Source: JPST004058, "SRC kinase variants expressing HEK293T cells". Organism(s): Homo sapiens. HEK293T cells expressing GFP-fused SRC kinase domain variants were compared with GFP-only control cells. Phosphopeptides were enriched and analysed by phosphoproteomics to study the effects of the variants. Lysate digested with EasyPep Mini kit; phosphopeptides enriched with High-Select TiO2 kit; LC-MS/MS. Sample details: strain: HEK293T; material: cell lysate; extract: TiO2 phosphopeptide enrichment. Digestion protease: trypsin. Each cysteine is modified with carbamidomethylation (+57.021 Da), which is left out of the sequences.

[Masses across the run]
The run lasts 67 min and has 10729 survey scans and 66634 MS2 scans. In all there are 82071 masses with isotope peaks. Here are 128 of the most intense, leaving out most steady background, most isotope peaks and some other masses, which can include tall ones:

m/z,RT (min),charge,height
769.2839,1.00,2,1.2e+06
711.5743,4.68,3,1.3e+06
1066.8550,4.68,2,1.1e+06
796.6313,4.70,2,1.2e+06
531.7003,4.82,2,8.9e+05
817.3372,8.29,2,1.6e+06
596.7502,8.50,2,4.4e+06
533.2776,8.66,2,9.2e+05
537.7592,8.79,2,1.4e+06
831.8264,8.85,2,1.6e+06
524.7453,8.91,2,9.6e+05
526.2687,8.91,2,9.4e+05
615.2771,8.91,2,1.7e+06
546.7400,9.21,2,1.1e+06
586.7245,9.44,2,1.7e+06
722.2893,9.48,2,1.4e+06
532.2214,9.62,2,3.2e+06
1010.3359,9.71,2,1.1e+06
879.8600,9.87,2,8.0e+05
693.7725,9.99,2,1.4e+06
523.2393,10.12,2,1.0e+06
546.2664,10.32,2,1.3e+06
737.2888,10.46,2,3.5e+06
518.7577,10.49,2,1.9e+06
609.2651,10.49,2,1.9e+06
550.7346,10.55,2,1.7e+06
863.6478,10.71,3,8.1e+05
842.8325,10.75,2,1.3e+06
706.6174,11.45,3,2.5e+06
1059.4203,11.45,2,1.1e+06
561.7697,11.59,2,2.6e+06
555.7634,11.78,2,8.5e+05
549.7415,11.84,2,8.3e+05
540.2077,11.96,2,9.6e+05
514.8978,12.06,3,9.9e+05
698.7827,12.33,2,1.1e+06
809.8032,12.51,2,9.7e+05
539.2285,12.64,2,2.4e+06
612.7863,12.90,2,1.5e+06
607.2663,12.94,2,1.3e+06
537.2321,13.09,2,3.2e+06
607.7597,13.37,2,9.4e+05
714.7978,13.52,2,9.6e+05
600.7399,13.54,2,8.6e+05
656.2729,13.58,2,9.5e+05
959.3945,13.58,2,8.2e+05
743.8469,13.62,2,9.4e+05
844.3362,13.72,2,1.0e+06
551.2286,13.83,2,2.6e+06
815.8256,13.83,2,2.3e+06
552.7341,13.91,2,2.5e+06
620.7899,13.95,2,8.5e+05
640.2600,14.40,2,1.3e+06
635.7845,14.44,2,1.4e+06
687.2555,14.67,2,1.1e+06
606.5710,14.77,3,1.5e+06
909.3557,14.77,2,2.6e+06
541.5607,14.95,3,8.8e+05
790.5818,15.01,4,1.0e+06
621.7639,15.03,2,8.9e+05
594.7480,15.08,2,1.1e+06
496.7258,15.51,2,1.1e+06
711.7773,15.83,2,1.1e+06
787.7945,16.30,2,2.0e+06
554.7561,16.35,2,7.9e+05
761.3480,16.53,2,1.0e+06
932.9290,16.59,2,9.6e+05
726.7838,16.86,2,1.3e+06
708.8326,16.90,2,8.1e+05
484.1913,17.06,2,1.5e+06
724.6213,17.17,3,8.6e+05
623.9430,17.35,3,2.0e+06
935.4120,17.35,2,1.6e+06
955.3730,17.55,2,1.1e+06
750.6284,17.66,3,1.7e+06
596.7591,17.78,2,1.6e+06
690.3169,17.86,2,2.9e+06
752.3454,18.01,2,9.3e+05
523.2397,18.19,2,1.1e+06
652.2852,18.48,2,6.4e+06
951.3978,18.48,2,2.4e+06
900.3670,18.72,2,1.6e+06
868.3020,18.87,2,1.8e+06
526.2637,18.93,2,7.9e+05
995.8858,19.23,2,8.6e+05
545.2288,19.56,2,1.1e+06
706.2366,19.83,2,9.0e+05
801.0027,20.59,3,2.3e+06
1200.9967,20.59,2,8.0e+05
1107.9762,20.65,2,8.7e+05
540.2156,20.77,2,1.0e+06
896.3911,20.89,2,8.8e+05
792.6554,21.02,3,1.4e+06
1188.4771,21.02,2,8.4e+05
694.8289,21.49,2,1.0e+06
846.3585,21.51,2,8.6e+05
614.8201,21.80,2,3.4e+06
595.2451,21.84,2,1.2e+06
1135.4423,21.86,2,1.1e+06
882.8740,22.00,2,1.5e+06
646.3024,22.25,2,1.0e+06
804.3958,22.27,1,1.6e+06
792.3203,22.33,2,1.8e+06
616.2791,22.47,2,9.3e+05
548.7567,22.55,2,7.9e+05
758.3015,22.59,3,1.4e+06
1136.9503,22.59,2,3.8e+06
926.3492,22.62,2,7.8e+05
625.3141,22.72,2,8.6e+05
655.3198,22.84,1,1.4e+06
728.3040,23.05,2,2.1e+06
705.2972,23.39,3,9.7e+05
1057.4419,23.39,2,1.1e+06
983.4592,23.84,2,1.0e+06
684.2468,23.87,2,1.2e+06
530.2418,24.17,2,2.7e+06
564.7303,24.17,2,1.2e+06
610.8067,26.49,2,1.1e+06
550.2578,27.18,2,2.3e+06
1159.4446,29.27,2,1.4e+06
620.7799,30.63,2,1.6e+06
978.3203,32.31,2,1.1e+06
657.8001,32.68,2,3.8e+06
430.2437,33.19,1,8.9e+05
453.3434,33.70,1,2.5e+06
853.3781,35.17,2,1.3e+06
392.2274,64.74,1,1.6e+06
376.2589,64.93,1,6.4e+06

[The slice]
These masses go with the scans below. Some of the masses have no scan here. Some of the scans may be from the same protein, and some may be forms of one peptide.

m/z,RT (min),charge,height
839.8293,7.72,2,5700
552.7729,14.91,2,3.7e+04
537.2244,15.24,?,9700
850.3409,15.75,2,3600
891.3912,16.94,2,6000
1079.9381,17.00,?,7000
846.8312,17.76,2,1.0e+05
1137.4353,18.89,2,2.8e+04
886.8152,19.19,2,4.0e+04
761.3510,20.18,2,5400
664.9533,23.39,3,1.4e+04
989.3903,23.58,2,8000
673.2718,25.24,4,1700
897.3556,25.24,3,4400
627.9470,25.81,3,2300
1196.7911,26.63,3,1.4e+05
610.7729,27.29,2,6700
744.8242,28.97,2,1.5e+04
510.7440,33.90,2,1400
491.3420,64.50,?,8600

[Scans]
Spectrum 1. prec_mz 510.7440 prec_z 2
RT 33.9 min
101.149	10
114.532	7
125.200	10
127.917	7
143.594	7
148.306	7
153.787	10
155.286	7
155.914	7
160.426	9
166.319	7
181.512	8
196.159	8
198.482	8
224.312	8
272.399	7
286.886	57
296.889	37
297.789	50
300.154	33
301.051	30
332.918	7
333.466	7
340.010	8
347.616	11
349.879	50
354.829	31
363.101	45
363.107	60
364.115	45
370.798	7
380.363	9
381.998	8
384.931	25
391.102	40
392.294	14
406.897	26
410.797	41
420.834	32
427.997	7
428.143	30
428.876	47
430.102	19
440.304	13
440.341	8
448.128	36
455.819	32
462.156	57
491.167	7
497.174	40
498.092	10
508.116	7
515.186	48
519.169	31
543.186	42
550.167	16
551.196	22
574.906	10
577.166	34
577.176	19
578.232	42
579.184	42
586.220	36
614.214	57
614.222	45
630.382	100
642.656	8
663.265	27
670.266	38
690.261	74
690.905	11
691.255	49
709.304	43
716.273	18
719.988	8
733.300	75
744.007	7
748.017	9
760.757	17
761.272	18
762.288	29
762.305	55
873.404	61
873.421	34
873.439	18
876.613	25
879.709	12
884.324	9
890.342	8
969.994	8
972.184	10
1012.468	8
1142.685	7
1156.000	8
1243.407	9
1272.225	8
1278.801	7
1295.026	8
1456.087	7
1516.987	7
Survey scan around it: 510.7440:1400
Best hit: FY[Phospho]GELALK - 95%
From: DNA-dependent protein kinase catalytic subunit (PRKDC, P78527)
Annotated peaks: y6 (630.382) | y7 (873.404) | b2 (391.102) | b3 (448.128) | b4 (577.166) | b5 (690.261) | a2 (363.107)

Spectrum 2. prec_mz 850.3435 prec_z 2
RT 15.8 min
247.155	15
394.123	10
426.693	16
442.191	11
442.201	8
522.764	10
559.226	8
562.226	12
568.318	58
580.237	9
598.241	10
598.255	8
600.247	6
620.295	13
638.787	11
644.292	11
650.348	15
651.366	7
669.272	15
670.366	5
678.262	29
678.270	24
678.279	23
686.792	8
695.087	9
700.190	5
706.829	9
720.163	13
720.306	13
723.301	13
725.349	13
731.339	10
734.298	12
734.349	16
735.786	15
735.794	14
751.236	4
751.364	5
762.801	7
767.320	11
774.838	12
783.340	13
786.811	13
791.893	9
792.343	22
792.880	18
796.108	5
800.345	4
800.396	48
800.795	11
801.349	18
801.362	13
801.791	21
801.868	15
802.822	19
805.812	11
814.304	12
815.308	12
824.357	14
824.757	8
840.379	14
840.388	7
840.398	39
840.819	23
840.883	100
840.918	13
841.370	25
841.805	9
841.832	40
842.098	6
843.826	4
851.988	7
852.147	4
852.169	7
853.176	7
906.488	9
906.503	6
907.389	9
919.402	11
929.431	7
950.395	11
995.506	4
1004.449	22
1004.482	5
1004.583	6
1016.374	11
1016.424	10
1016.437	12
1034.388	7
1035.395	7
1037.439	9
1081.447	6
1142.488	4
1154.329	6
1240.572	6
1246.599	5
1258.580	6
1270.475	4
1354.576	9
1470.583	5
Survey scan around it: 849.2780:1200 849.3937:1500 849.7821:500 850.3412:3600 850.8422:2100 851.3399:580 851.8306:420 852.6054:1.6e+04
Best hit: TQDPSS[Phospho]PGTT[Phospho]PPQAR - 60%; TQDPS[Phospho]SPGTT[Phospho]PPQAR - 30%; TQDPSS[Phospho]PGT[Phospho]TPPQAR - 5%
These differ only in where the modification sits.
From: Chromatin assembly factor 1 subunit B (CHAF1B, Q13112)
Annotated peaks under the best match: y5 (568.318) | y8 (907.389) | y9 (1004.449) | y12²⁺ (678.270) | y13²⁺ (735.786) | b4 (442.191) | y12-H2O²⁺ (669.272) | y13-H3PO4²⁺ (686.792) | b6-H3PO4 (598.241) | b10-H3PO4 (1034.388) | precursor-H3PO4²⁺ (801.349) | precursor-NH3²⁺ (841.832) | b10-H3PO4 iso1 (1035.395)

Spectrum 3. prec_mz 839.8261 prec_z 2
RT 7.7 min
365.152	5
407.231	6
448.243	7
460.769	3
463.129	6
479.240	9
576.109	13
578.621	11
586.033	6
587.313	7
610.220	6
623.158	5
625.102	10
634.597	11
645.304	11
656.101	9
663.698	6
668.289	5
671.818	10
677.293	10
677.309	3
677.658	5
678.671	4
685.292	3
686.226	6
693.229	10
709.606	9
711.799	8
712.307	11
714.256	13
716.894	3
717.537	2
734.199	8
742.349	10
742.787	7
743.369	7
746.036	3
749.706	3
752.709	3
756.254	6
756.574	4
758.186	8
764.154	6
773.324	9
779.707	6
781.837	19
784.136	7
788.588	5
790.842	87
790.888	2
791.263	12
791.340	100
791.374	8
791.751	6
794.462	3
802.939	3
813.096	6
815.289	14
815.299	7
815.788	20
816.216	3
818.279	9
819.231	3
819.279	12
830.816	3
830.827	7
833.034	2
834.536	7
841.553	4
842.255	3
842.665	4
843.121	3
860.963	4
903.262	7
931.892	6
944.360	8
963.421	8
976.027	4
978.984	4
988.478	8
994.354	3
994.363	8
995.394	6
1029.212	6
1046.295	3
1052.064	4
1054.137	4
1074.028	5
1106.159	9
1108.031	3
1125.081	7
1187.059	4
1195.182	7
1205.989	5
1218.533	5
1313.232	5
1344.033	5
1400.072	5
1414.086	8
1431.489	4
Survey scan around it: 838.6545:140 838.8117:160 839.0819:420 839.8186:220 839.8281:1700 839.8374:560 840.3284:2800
Best hit: ASS[Phospho]HSSQTQGGGS[Phospho]VTK - 20%; ASSHS[Phospho]SQTQGGGS[Phospho]VTK - 20%; AS[Phospho]SHSSQTQGGGS[Phospho]VTK - 10%; ASSHSS[Phospho]QTQGGGS[Phospho]VTK - 10%; anything else - 40%
These differ only in where the modification sits.
From: Prelamin-A/C (LMNA, P02545), if the peptide is right
Annotated peaks under the best match: y7 (685.292) | y13²⁺ (677.293) | b4 (463.129) | b9 (994.363) | b14 (1431.489) | y7-H3PO4 (587.313) | y13-H2O²⁺ (668.289) | y14-H3PO4²⁺ (711.799) | b4-H3PO4 (365.152) | precursor-H3PO4²⁺ (790.842) | precursor-H2O²⁺ (830.827) | precursor-H3PO4²⁺ iso1 (791.340)

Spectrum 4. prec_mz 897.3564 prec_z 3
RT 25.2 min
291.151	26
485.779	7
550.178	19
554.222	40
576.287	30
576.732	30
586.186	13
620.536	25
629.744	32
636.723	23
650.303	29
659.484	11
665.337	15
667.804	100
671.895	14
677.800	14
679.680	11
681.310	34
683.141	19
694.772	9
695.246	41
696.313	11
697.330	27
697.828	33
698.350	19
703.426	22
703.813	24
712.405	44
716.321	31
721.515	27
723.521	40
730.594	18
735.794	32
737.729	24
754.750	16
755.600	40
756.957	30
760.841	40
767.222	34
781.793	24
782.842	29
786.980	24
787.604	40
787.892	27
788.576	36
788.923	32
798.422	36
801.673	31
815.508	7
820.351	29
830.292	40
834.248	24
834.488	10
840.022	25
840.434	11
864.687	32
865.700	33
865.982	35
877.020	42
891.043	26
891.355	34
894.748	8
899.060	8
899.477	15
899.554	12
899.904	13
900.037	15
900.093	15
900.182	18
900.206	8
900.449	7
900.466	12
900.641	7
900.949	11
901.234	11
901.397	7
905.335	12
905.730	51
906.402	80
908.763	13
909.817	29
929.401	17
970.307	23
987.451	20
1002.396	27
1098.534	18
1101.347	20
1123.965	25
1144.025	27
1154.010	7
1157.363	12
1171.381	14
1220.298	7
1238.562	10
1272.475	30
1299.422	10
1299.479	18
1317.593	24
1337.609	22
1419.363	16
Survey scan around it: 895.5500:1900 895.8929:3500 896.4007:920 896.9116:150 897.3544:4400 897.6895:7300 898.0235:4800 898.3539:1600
Best hit: DGDEKT[Phospho]DEEAEGPYSDNEMLTHK - 90%
From: Receptor expression-enhancing protein 3 (REEP3, Q6NUK4)
Annotated peaks: y8 (987.451) | y11²⁺ (667.804) | y12²⁺ (696.313) | y13²⁺ (760.841) | b8 (970.307) | b9²⁺ (550.178) | b11 (1299.422) | b16²⁺ (909.817) | b22²⁺ (1272.475) | y11-NH3 (1317.593) | b12-H3PO4²⁺ (629.744) | precursor-H3PO4³⁺ (864.687) | precursor-H2O³⁺ (891.355)

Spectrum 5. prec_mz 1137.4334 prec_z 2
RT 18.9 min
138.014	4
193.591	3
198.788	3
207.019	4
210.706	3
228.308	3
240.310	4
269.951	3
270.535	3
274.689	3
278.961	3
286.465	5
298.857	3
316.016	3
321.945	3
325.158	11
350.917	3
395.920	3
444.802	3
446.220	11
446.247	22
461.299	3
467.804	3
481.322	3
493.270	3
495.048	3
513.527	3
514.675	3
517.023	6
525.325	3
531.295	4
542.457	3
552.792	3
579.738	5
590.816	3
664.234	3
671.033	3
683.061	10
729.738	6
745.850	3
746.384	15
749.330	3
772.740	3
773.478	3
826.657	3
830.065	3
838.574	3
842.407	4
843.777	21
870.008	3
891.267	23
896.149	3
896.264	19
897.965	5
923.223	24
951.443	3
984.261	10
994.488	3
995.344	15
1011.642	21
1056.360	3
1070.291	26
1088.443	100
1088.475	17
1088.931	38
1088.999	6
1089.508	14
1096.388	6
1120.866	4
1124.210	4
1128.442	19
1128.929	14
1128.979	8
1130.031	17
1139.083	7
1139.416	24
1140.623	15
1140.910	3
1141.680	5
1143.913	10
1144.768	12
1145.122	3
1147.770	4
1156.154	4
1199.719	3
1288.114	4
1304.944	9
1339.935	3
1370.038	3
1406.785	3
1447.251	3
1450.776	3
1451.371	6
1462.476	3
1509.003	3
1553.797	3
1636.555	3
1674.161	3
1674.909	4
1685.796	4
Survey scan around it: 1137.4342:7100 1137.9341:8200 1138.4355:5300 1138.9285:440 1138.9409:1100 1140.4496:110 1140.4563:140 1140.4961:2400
Best hit: [Gln->pyro-Glu]-QRGS[Phospho]ETGSETHES[Phospho]DLAPSDK - 30%; [Gln->pyro-Glu]-QRGSETGS[Phospho]ETHES[Phospho]DLAPSDK - 10%; [Gln->pyro-Glu]-QRGSET[Phospho]GSETHES[Phospho]DLAPSDK - 10%; anything else - 50%
These differ only in where the modification sits.
From: Protein PRRC2A (PRRC2A, P48634), if the peptide is right
Annotated peaks under the best match: y4 (446.220) | b3 (325.158) | b9 (995.344) | b10 (1096.388) | precursor-H3PO4²⁺ (1088.443) | precursor-H2O²⁺ (1128.442) | precursor-NH3²⁺ (1128.929)

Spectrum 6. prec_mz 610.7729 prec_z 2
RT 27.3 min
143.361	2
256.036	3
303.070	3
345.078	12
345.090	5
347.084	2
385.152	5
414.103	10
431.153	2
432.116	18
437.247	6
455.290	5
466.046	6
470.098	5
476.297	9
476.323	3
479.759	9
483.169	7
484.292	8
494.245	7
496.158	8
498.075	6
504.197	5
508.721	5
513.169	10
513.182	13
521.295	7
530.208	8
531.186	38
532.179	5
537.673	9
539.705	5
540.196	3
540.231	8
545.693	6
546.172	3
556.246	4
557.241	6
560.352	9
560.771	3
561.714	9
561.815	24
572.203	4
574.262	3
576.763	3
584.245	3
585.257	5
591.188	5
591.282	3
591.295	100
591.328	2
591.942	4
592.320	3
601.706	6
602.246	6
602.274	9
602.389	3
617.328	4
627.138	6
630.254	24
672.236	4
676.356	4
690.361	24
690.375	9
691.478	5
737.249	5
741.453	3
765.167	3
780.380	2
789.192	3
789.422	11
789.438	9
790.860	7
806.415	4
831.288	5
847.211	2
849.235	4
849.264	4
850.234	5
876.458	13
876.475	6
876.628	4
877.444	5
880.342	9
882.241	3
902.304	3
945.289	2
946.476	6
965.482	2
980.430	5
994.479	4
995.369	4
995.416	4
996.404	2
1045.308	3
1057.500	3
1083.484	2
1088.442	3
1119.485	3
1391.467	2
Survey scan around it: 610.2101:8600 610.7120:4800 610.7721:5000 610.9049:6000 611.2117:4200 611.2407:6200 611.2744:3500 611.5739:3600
Best hit: TY[Phospho]SVVPMTSR - 99%
From: DNA-dependent protein kinase catalytic subunit (PRKDC, P78527)
Annotated peaks: y4 (494.245) | y5 (591.295) | y6 (690.361) | y7 (789.422) | y8 (876.458) | y9 (1119.485) | b2 (345.090) | b3 (432.116) | b4 (531.186) | b5 (630.254) | y5-NH3 (574.262) | b3-H2O (414.103) | b4-H2O (513.169)

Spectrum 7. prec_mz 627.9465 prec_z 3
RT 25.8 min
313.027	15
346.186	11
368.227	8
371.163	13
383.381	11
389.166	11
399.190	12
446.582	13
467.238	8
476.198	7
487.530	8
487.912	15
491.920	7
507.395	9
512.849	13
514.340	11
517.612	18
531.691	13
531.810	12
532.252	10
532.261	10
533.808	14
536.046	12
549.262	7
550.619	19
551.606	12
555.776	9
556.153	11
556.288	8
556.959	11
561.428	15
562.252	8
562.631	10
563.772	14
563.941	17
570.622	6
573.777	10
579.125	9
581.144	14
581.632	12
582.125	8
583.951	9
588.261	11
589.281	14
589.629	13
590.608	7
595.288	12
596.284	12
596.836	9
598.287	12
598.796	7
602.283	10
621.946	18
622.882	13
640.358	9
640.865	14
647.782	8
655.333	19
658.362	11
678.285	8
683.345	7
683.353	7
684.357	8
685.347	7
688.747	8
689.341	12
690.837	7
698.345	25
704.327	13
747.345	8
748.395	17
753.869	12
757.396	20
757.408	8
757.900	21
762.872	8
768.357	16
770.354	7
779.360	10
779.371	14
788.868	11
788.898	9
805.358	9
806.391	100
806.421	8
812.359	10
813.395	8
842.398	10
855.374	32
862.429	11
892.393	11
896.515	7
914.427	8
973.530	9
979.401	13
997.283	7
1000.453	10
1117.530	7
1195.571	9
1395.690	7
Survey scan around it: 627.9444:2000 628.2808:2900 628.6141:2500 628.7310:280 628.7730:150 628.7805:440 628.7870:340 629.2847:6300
Best hit: TASESISNLS[Phospho]EAGS[Phospho]IKK - 90%; TASESIS[Phospho]NLSEAGS[Phospho]IKK - 10%
These differ only in where the modification sits.
From: CAP-Gly domain-containing linker protein 1 (CLIP1, P30622)
Annotated peaks under the best match: y6 (683.345) | y8 (979.401) | y13²⁺ (747.345) | y15²⁺ (855.374) | b4 (389.166) | b5 (476.198) | b6 (589.281) | y5-H3PO4 (514.340) | y11-H3PO4 (1195.571) | y11-H3PO4²⁺ (598.287) | y13-H3PO4 (1395.690) | y13-H3PO4²⁺ (698.345) | y14-H3PO4²⁺ (762.872) | y15-H3PO4²⁺ (806.391) | b4-H2O (371.163) | precursor-H3PO4³⁺ (595.288) | precursor-H2O³⁺ (621.946)

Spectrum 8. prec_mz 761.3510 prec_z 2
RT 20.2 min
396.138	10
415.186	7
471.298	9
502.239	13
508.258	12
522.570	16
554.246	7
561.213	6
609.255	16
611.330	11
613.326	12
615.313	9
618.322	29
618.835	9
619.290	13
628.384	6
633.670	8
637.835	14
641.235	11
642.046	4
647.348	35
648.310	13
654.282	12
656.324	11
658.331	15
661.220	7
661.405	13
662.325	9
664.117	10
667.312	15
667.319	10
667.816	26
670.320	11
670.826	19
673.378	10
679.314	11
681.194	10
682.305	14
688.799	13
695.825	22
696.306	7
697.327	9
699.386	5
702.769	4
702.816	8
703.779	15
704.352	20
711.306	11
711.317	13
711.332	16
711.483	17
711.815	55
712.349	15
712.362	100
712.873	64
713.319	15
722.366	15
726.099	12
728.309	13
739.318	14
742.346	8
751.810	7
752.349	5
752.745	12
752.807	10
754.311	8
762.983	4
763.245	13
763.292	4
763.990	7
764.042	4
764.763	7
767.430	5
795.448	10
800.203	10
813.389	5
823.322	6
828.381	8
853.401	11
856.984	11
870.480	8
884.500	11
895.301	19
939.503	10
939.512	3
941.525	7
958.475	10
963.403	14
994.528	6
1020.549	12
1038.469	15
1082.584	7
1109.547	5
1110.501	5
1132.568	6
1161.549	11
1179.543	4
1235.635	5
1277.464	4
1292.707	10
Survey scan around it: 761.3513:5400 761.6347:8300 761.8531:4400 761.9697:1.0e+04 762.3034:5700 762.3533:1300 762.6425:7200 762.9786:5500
Best hit: MGPGAAS[Phospho]GGERPNLK - 99%
From: Ras-related protein Rab-1B (RAB1B, Q9H0U4) (or a close relative)
Annotated peaks: y4 (471.298) | y8 (870.480) | y11 (1179.543) | y13²⁺ (667.319) | y14²⁺ (695.825) | b10 (895.301) | y7-H2O (795.448) | y9-H3PO4 (939.503) | y11-H2O (1161.549) | y13-H3PO4 (1235.635) | y13-H3PO4²⁺ (618.322) | b7-H3PO4 (554.246) | precursor-H3PO4²⁺ (712.362) | precursor-H2O²⁺ (752.349)

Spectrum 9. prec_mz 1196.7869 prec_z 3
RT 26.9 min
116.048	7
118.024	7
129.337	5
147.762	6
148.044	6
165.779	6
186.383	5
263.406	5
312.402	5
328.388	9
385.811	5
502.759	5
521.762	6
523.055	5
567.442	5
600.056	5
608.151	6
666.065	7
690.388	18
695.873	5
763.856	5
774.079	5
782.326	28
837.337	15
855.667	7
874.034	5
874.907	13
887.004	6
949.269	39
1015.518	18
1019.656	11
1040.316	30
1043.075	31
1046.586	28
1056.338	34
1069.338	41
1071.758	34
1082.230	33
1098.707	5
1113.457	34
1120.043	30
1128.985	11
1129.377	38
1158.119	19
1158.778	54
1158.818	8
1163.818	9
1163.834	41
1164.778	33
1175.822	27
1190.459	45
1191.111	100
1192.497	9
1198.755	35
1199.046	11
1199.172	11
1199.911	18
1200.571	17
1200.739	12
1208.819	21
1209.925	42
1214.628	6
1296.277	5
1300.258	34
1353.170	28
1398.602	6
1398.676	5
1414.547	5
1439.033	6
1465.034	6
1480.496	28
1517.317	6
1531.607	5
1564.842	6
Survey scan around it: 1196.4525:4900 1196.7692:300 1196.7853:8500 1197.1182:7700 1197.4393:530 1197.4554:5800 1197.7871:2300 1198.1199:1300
Best hit: none found

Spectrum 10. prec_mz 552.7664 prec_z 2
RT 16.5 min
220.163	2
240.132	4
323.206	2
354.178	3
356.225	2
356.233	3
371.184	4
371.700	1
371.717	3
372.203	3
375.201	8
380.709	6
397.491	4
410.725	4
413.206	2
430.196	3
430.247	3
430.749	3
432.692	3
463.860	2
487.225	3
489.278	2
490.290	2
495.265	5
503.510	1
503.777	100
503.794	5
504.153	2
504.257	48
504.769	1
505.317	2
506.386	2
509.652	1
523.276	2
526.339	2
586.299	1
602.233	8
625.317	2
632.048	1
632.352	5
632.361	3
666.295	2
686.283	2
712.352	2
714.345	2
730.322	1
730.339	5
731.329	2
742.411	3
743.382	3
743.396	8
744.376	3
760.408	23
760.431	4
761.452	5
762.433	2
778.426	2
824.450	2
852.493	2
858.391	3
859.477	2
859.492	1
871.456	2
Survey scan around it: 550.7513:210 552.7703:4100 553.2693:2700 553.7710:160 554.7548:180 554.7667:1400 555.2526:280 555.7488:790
Best hit: FVQKPYS[Phospho]R - 90%
From: Ceramide transfer protein (CERT1, Q9Y5P4)
Annotated peaks: y4 (602.233) | y5 (730.322) | y6 (858.391) | b3 (375.201) | y4-H3PO4 (504.257) | y5-H3PO4 (632.352) | y6-H3PO4 (760.408) | y6-H3PO4²⁺ (380.709) | y7-H3PO4 (859.477) | y7-H3PO4²⁺ (430.247) | precursor-H3PO4²⁺ (503.777) | y7-H3PO4²⁺ iso1 (430.749)

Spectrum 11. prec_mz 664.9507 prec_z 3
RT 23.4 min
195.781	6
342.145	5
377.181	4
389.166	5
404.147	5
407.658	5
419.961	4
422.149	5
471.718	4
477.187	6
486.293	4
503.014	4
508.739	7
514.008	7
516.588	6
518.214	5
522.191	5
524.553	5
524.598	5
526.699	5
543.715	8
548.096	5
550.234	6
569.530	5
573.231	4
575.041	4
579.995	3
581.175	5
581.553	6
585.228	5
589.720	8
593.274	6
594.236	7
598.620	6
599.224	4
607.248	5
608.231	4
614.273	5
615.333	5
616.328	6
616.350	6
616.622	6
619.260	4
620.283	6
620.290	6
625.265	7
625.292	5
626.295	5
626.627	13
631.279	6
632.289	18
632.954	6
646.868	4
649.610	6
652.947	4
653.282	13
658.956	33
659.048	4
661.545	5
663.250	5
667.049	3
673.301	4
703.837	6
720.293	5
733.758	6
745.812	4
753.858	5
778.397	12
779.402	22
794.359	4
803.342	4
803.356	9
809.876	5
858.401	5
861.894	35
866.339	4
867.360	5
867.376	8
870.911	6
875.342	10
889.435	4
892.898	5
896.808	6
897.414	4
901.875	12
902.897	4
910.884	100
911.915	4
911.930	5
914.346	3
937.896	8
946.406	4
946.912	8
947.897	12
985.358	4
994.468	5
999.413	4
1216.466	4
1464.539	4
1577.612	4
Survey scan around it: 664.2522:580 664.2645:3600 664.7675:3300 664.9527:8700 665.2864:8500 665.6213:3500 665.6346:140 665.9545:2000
Best hit: TASETRS[Phospho]EGSEYEEIPK - 65%; TASETRSEGS[Phospho]EYEEIPK - 20%; TASET[Phospho]RSEGSEYEEIPK - 15%
These differ only in where the modification sits.
From: Protein PRRC2A (PRRC2A, P48634)
Annotated peaks under the best match: y4 (486.293) | y5 (615.333) | y6 (778.397) | y8 (994.468) | y14²⁺ (867.360) | y15²⁺ (910.884) | y16²⁺ (946.406) | b4 (389.166) | b10²⁺ (543.715) | b11²⁺ (608.231) | b15²⁺ (875.342) | y7-H2O (889.435) | y11-H3PO4²⁺ (625.292) | y13-H3PO4²⁺ (753.858) | y15-H3PO4²⁺ (861.894) | y15-H2O²⁺ (901.875) | y16-H3PO4²⁺ (897.414) | y16-NH3²⁺ (937.896) | b11-H2O²⁺ (599.224) | b15-H2O²⁺ (866.339) | precursor-H3PO4³⁺ (632.289) | precursor-H2O³⁺ (658.956)

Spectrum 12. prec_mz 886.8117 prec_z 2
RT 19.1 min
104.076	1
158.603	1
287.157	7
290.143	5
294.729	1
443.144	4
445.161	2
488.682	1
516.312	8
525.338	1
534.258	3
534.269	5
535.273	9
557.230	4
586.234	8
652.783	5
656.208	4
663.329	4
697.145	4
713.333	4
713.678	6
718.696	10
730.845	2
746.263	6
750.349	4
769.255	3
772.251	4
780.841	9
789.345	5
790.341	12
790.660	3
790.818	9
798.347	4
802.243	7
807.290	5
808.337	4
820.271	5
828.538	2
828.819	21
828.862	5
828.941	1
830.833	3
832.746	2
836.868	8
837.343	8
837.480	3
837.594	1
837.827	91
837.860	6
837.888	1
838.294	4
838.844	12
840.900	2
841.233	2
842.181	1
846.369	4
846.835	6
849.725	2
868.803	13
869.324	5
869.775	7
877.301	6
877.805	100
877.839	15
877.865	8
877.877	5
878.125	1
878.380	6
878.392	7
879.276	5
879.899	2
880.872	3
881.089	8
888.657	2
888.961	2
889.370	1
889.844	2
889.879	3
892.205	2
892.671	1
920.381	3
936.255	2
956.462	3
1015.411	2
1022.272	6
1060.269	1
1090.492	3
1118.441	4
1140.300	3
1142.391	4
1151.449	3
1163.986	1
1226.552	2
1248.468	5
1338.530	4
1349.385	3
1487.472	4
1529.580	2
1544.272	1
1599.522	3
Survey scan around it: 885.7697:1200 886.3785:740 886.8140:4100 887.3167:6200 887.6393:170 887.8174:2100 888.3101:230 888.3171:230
Best hit: ERS[Phospho]DSGGS[Phospho]SSEPFDR - 45%; ERSDS[Phospho]GGS[Phospho]SSEPFDR - 30%; ERS[Phospho]DSGGSS[Phospho]SEPFDR - 10%; ERSDS[Phospho]GGSS[Phospho]SEPFDR - 5%
These differ only in where the modification sits.
From: Protein PRRC2A (PRRC2A, P48634)
Annotated peaks under the best match: y2 (290.143) | y4 (534.269) | y6 (750.349) | y13 (1487.472) | b7 (769.255) | b8 (936.255) | b5-H3PO4 (557.230) | precursor-H3PO4²⁺ (837.827) | precursor-H2O²⁺ (877.805)

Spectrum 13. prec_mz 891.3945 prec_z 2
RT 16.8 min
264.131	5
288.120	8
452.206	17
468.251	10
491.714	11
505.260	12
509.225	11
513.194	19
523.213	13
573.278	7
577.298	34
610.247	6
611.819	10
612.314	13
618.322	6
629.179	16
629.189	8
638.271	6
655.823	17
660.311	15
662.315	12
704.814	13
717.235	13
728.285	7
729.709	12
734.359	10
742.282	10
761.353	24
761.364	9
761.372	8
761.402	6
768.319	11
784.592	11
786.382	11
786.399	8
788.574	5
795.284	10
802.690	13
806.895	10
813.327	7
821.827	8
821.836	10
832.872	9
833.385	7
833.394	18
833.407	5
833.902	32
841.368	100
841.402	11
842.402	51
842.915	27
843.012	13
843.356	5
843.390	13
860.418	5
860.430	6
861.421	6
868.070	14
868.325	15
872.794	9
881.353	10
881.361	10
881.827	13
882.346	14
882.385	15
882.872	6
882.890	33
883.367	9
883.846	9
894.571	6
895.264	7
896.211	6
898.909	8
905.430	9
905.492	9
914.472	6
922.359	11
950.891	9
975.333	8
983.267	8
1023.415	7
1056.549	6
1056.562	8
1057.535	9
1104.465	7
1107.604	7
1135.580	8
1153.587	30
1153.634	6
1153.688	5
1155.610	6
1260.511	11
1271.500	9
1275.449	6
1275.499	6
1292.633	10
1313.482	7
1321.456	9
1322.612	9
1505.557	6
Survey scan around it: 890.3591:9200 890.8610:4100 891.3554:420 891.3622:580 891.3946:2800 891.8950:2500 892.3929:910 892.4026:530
Best hit: SEASSS[Phospho]PPVVTSSSHSR - 90%
From: Transcription factor SOX-2 (SOX2, P48431)
Annotated peaks: y5 (573.278) | y6 (660.311) | y7 (761.353) | y8 (860.418) | y10 (1056.549) | y11 (1153.587) | y11²⁺ (577.298) | b3 (288.120) | b6 (629.179) | b9 (922.359) | y8-NH3 (843.390) | y11-H2O (1135.580) | y12-H3PO4²⁺ (611.819) | y15-H3PO4²⁺ (734.359) | b11-H2O (1104.465) | precursor-H3PO4²⁺ (842.402) | precursor-H2O²⁺ (882.385) | precursor-NH3²⁺ (882.872) | y12-H3PO4²⁺ iso1 (612.314) | y8 iso1 (861.421) | precursor-NH3²⁺ iso1 (883.367)

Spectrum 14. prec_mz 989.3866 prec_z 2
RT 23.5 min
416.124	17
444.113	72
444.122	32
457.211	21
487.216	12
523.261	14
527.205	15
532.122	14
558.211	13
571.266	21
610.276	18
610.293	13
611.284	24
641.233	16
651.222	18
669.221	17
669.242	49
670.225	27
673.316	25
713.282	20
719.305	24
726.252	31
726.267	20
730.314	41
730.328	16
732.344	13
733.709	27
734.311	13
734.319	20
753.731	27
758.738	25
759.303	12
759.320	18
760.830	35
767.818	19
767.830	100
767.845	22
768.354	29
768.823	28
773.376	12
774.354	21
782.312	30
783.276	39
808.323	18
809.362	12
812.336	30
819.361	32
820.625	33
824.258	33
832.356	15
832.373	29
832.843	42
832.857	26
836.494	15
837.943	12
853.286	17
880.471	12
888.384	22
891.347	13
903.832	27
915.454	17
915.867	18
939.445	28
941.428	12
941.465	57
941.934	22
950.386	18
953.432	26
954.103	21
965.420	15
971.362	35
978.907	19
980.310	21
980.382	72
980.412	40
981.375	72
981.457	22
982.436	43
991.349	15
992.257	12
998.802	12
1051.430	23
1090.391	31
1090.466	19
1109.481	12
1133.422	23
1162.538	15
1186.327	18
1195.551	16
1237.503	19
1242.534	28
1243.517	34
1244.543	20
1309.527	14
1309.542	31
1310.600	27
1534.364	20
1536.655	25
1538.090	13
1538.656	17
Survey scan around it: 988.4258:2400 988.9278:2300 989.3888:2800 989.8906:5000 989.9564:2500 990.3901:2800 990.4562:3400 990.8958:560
Best hit: no confident match

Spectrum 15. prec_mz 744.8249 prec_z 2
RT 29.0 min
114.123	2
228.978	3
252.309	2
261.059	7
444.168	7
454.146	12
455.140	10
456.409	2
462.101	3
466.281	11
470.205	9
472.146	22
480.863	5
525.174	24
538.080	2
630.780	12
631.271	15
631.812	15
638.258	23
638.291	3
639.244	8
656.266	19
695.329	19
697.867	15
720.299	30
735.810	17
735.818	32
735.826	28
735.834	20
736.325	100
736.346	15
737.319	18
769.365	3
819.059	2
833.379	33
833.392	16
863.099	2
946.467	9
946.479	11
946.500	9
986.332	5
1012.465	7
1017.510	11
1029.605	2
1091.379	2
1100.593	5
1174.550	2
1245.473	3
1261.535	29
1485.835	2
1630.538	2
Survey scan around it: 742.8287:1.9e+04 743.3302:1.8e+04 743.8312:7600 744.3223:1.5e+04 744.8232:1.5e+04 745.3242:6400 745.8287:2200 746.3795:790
Best hit: EVY[Phospho]ALLY[Phospho]SDKK - 99%
From: DNA methyltransferase 1-associated protein 1 (DMAP1, Q9NPF5)
Annotated peaks: y5 (720.299) | y6 (833.379) | y7 (946.467) | y8 (1017.510) | y9²⁺ (630.780) | b3 (472.146) | b5 (656.266) | b6 (769.365) | b3-H2O (454.146) | b4-H2O (525.174) | b5-H2O (638.258) | precursor-H2O²⁺ (735.818) | precursor-NH3²⁺ (736.325) | internal LLY[Phospho] (470.205)

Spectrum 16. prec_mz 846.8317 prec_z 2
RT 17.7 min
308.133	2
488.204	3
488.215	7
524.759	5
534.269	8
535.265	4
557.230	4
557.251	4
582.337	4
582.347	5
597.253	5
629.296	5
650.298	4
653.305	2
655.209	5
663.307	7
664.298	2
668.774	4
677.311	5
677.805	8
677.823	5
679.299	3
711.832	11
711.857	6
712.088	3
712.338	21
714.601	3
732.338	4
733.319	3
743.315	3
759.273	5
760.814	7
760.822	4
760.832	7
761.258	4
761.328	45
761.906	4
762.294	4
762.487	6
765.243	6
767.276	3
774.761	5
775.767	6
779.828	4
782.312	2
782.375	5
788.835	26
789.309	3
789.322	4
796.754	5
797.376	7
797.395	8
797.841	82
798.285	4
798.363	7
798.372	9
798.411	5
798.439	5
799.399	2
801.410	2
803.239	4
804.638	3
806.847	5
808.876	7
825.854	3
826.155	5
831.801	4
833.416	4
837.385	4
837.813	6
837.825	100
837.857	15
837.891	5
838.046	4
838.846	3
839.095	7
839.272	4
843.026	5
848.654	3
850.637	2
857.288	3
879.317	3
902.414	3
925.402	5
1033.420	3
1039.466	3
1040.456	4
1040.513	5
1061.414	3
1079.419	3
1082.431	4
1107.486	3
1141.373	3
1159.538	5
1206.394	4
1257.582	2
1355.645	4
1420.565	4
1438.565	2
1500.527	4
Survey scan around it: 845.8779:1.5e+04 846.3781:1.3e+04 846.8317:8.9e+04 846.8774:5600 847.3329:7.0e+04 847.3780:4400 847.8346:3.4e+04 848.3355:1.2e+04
Best hit: ERSDS[Phospho]GGSSSEPFDR - 80%; ERSDSGGS[Phospho]SSEPFDR - 10%
These differ only in where the modification sits.
From: Protein PRRC2A (PRRC2A, P48634)
Annotated peaks under the best match: y4 (534.269) | y5 (663.307) | y7 (837.385) | y14²⁺ (782.312) | b4 (488.215) | b5 (655.209) | y6-H2O (732.338) | y6-NH3 (733.319) | y11-H3PO4 (1107.486) | b5-H3PO4 (557.230) | b8-NH3 (839.272) | b11-H3PO4 (1061.414) | b11-H2O (1141.373) | b14-H3PO4 (1420.565) | b14-H2O (1500.527) | precursor-H3PO4²⁺ (797.841) | precursor-H2O²⁺ (837.825)

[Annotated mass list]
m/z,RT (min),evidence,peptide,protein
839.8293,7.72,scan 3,ASS[Phospho]HSSQTQGGGS[Phospho]VTK (only a guess),"LMNA, if the peptide is right"
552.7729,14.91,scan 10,FVQKPYS[Phospho]R,CERT1
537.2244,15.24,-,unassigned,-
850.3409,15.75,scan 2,TQDPSS[Phospho]PGTT[Phospho]PPQAR (site uncertain),CHAF1B
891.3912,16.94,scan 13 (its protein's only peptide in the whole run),SEASSS[Phospho]PPVVTSSSHSR,SOX2 (rests on one peptide)
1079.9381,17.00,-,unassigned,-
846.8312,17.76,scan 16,ERSDS[Phospho]GGSSSEPFDR (site uncertain),PRRC2A
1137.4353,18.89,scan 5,[Gln->pyro-Glu]-QRGS[Phospho]ETGSETHES[Phospho]DLAPSDK (only a guess),"PRRC2A, if the peptide is right"
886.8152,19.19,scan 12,ERS[Phospho]DSGGS[Phospho]SSEPFDR (site uncertain),PRRC2A
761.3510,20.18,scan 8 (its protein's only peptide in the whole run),MGPGAAS[Phospho]GGERPNLK,RAB1B (or a close relative) (rests on one peptide)
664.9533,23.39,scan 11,TASETRS[Phospho]EGSEYEEIPK (site uncertain),PRRC2A
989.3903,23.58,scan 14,unassigned,-
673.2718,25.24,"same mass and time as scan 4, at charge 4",DGDEKT[Phospho]DEEAEGPYSDNEMLTHK,REEP3
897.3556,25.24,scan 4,DGDEKT[Phospho]DEEAEGPYSDNEMLTHK,REEP3
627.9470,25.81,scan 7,TASESISNLS[Phospho]EAGS[Phospho]IKK (site uncertain),CLIP1
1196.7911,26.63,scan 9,unassigned,-
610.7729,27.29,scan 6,TY[Phospho]SVVPMTSR,PRKDC
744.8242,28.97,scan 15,EVY[Phospho]ALLY[Phospho]SDKK,DMAP1
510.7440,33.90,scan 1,FY[Phospho]GELALK,PRKDC
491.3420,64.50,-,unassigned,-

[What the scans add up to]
- Scans 1 and 6: 2 peptides of DNA-dependent protein kinase catalytic subunit (PRKDC, P78527). These scans cover residues 156-163 and 3790-3799 of its 4128 residues.
- Scans 11, 12 and 16: 2 peptides of Protein PRRC2A (PRRC2A, P48634). These scans cover residues 757-771 and 1083-1099 of its 2157 residues. Scan 5 may belong here too.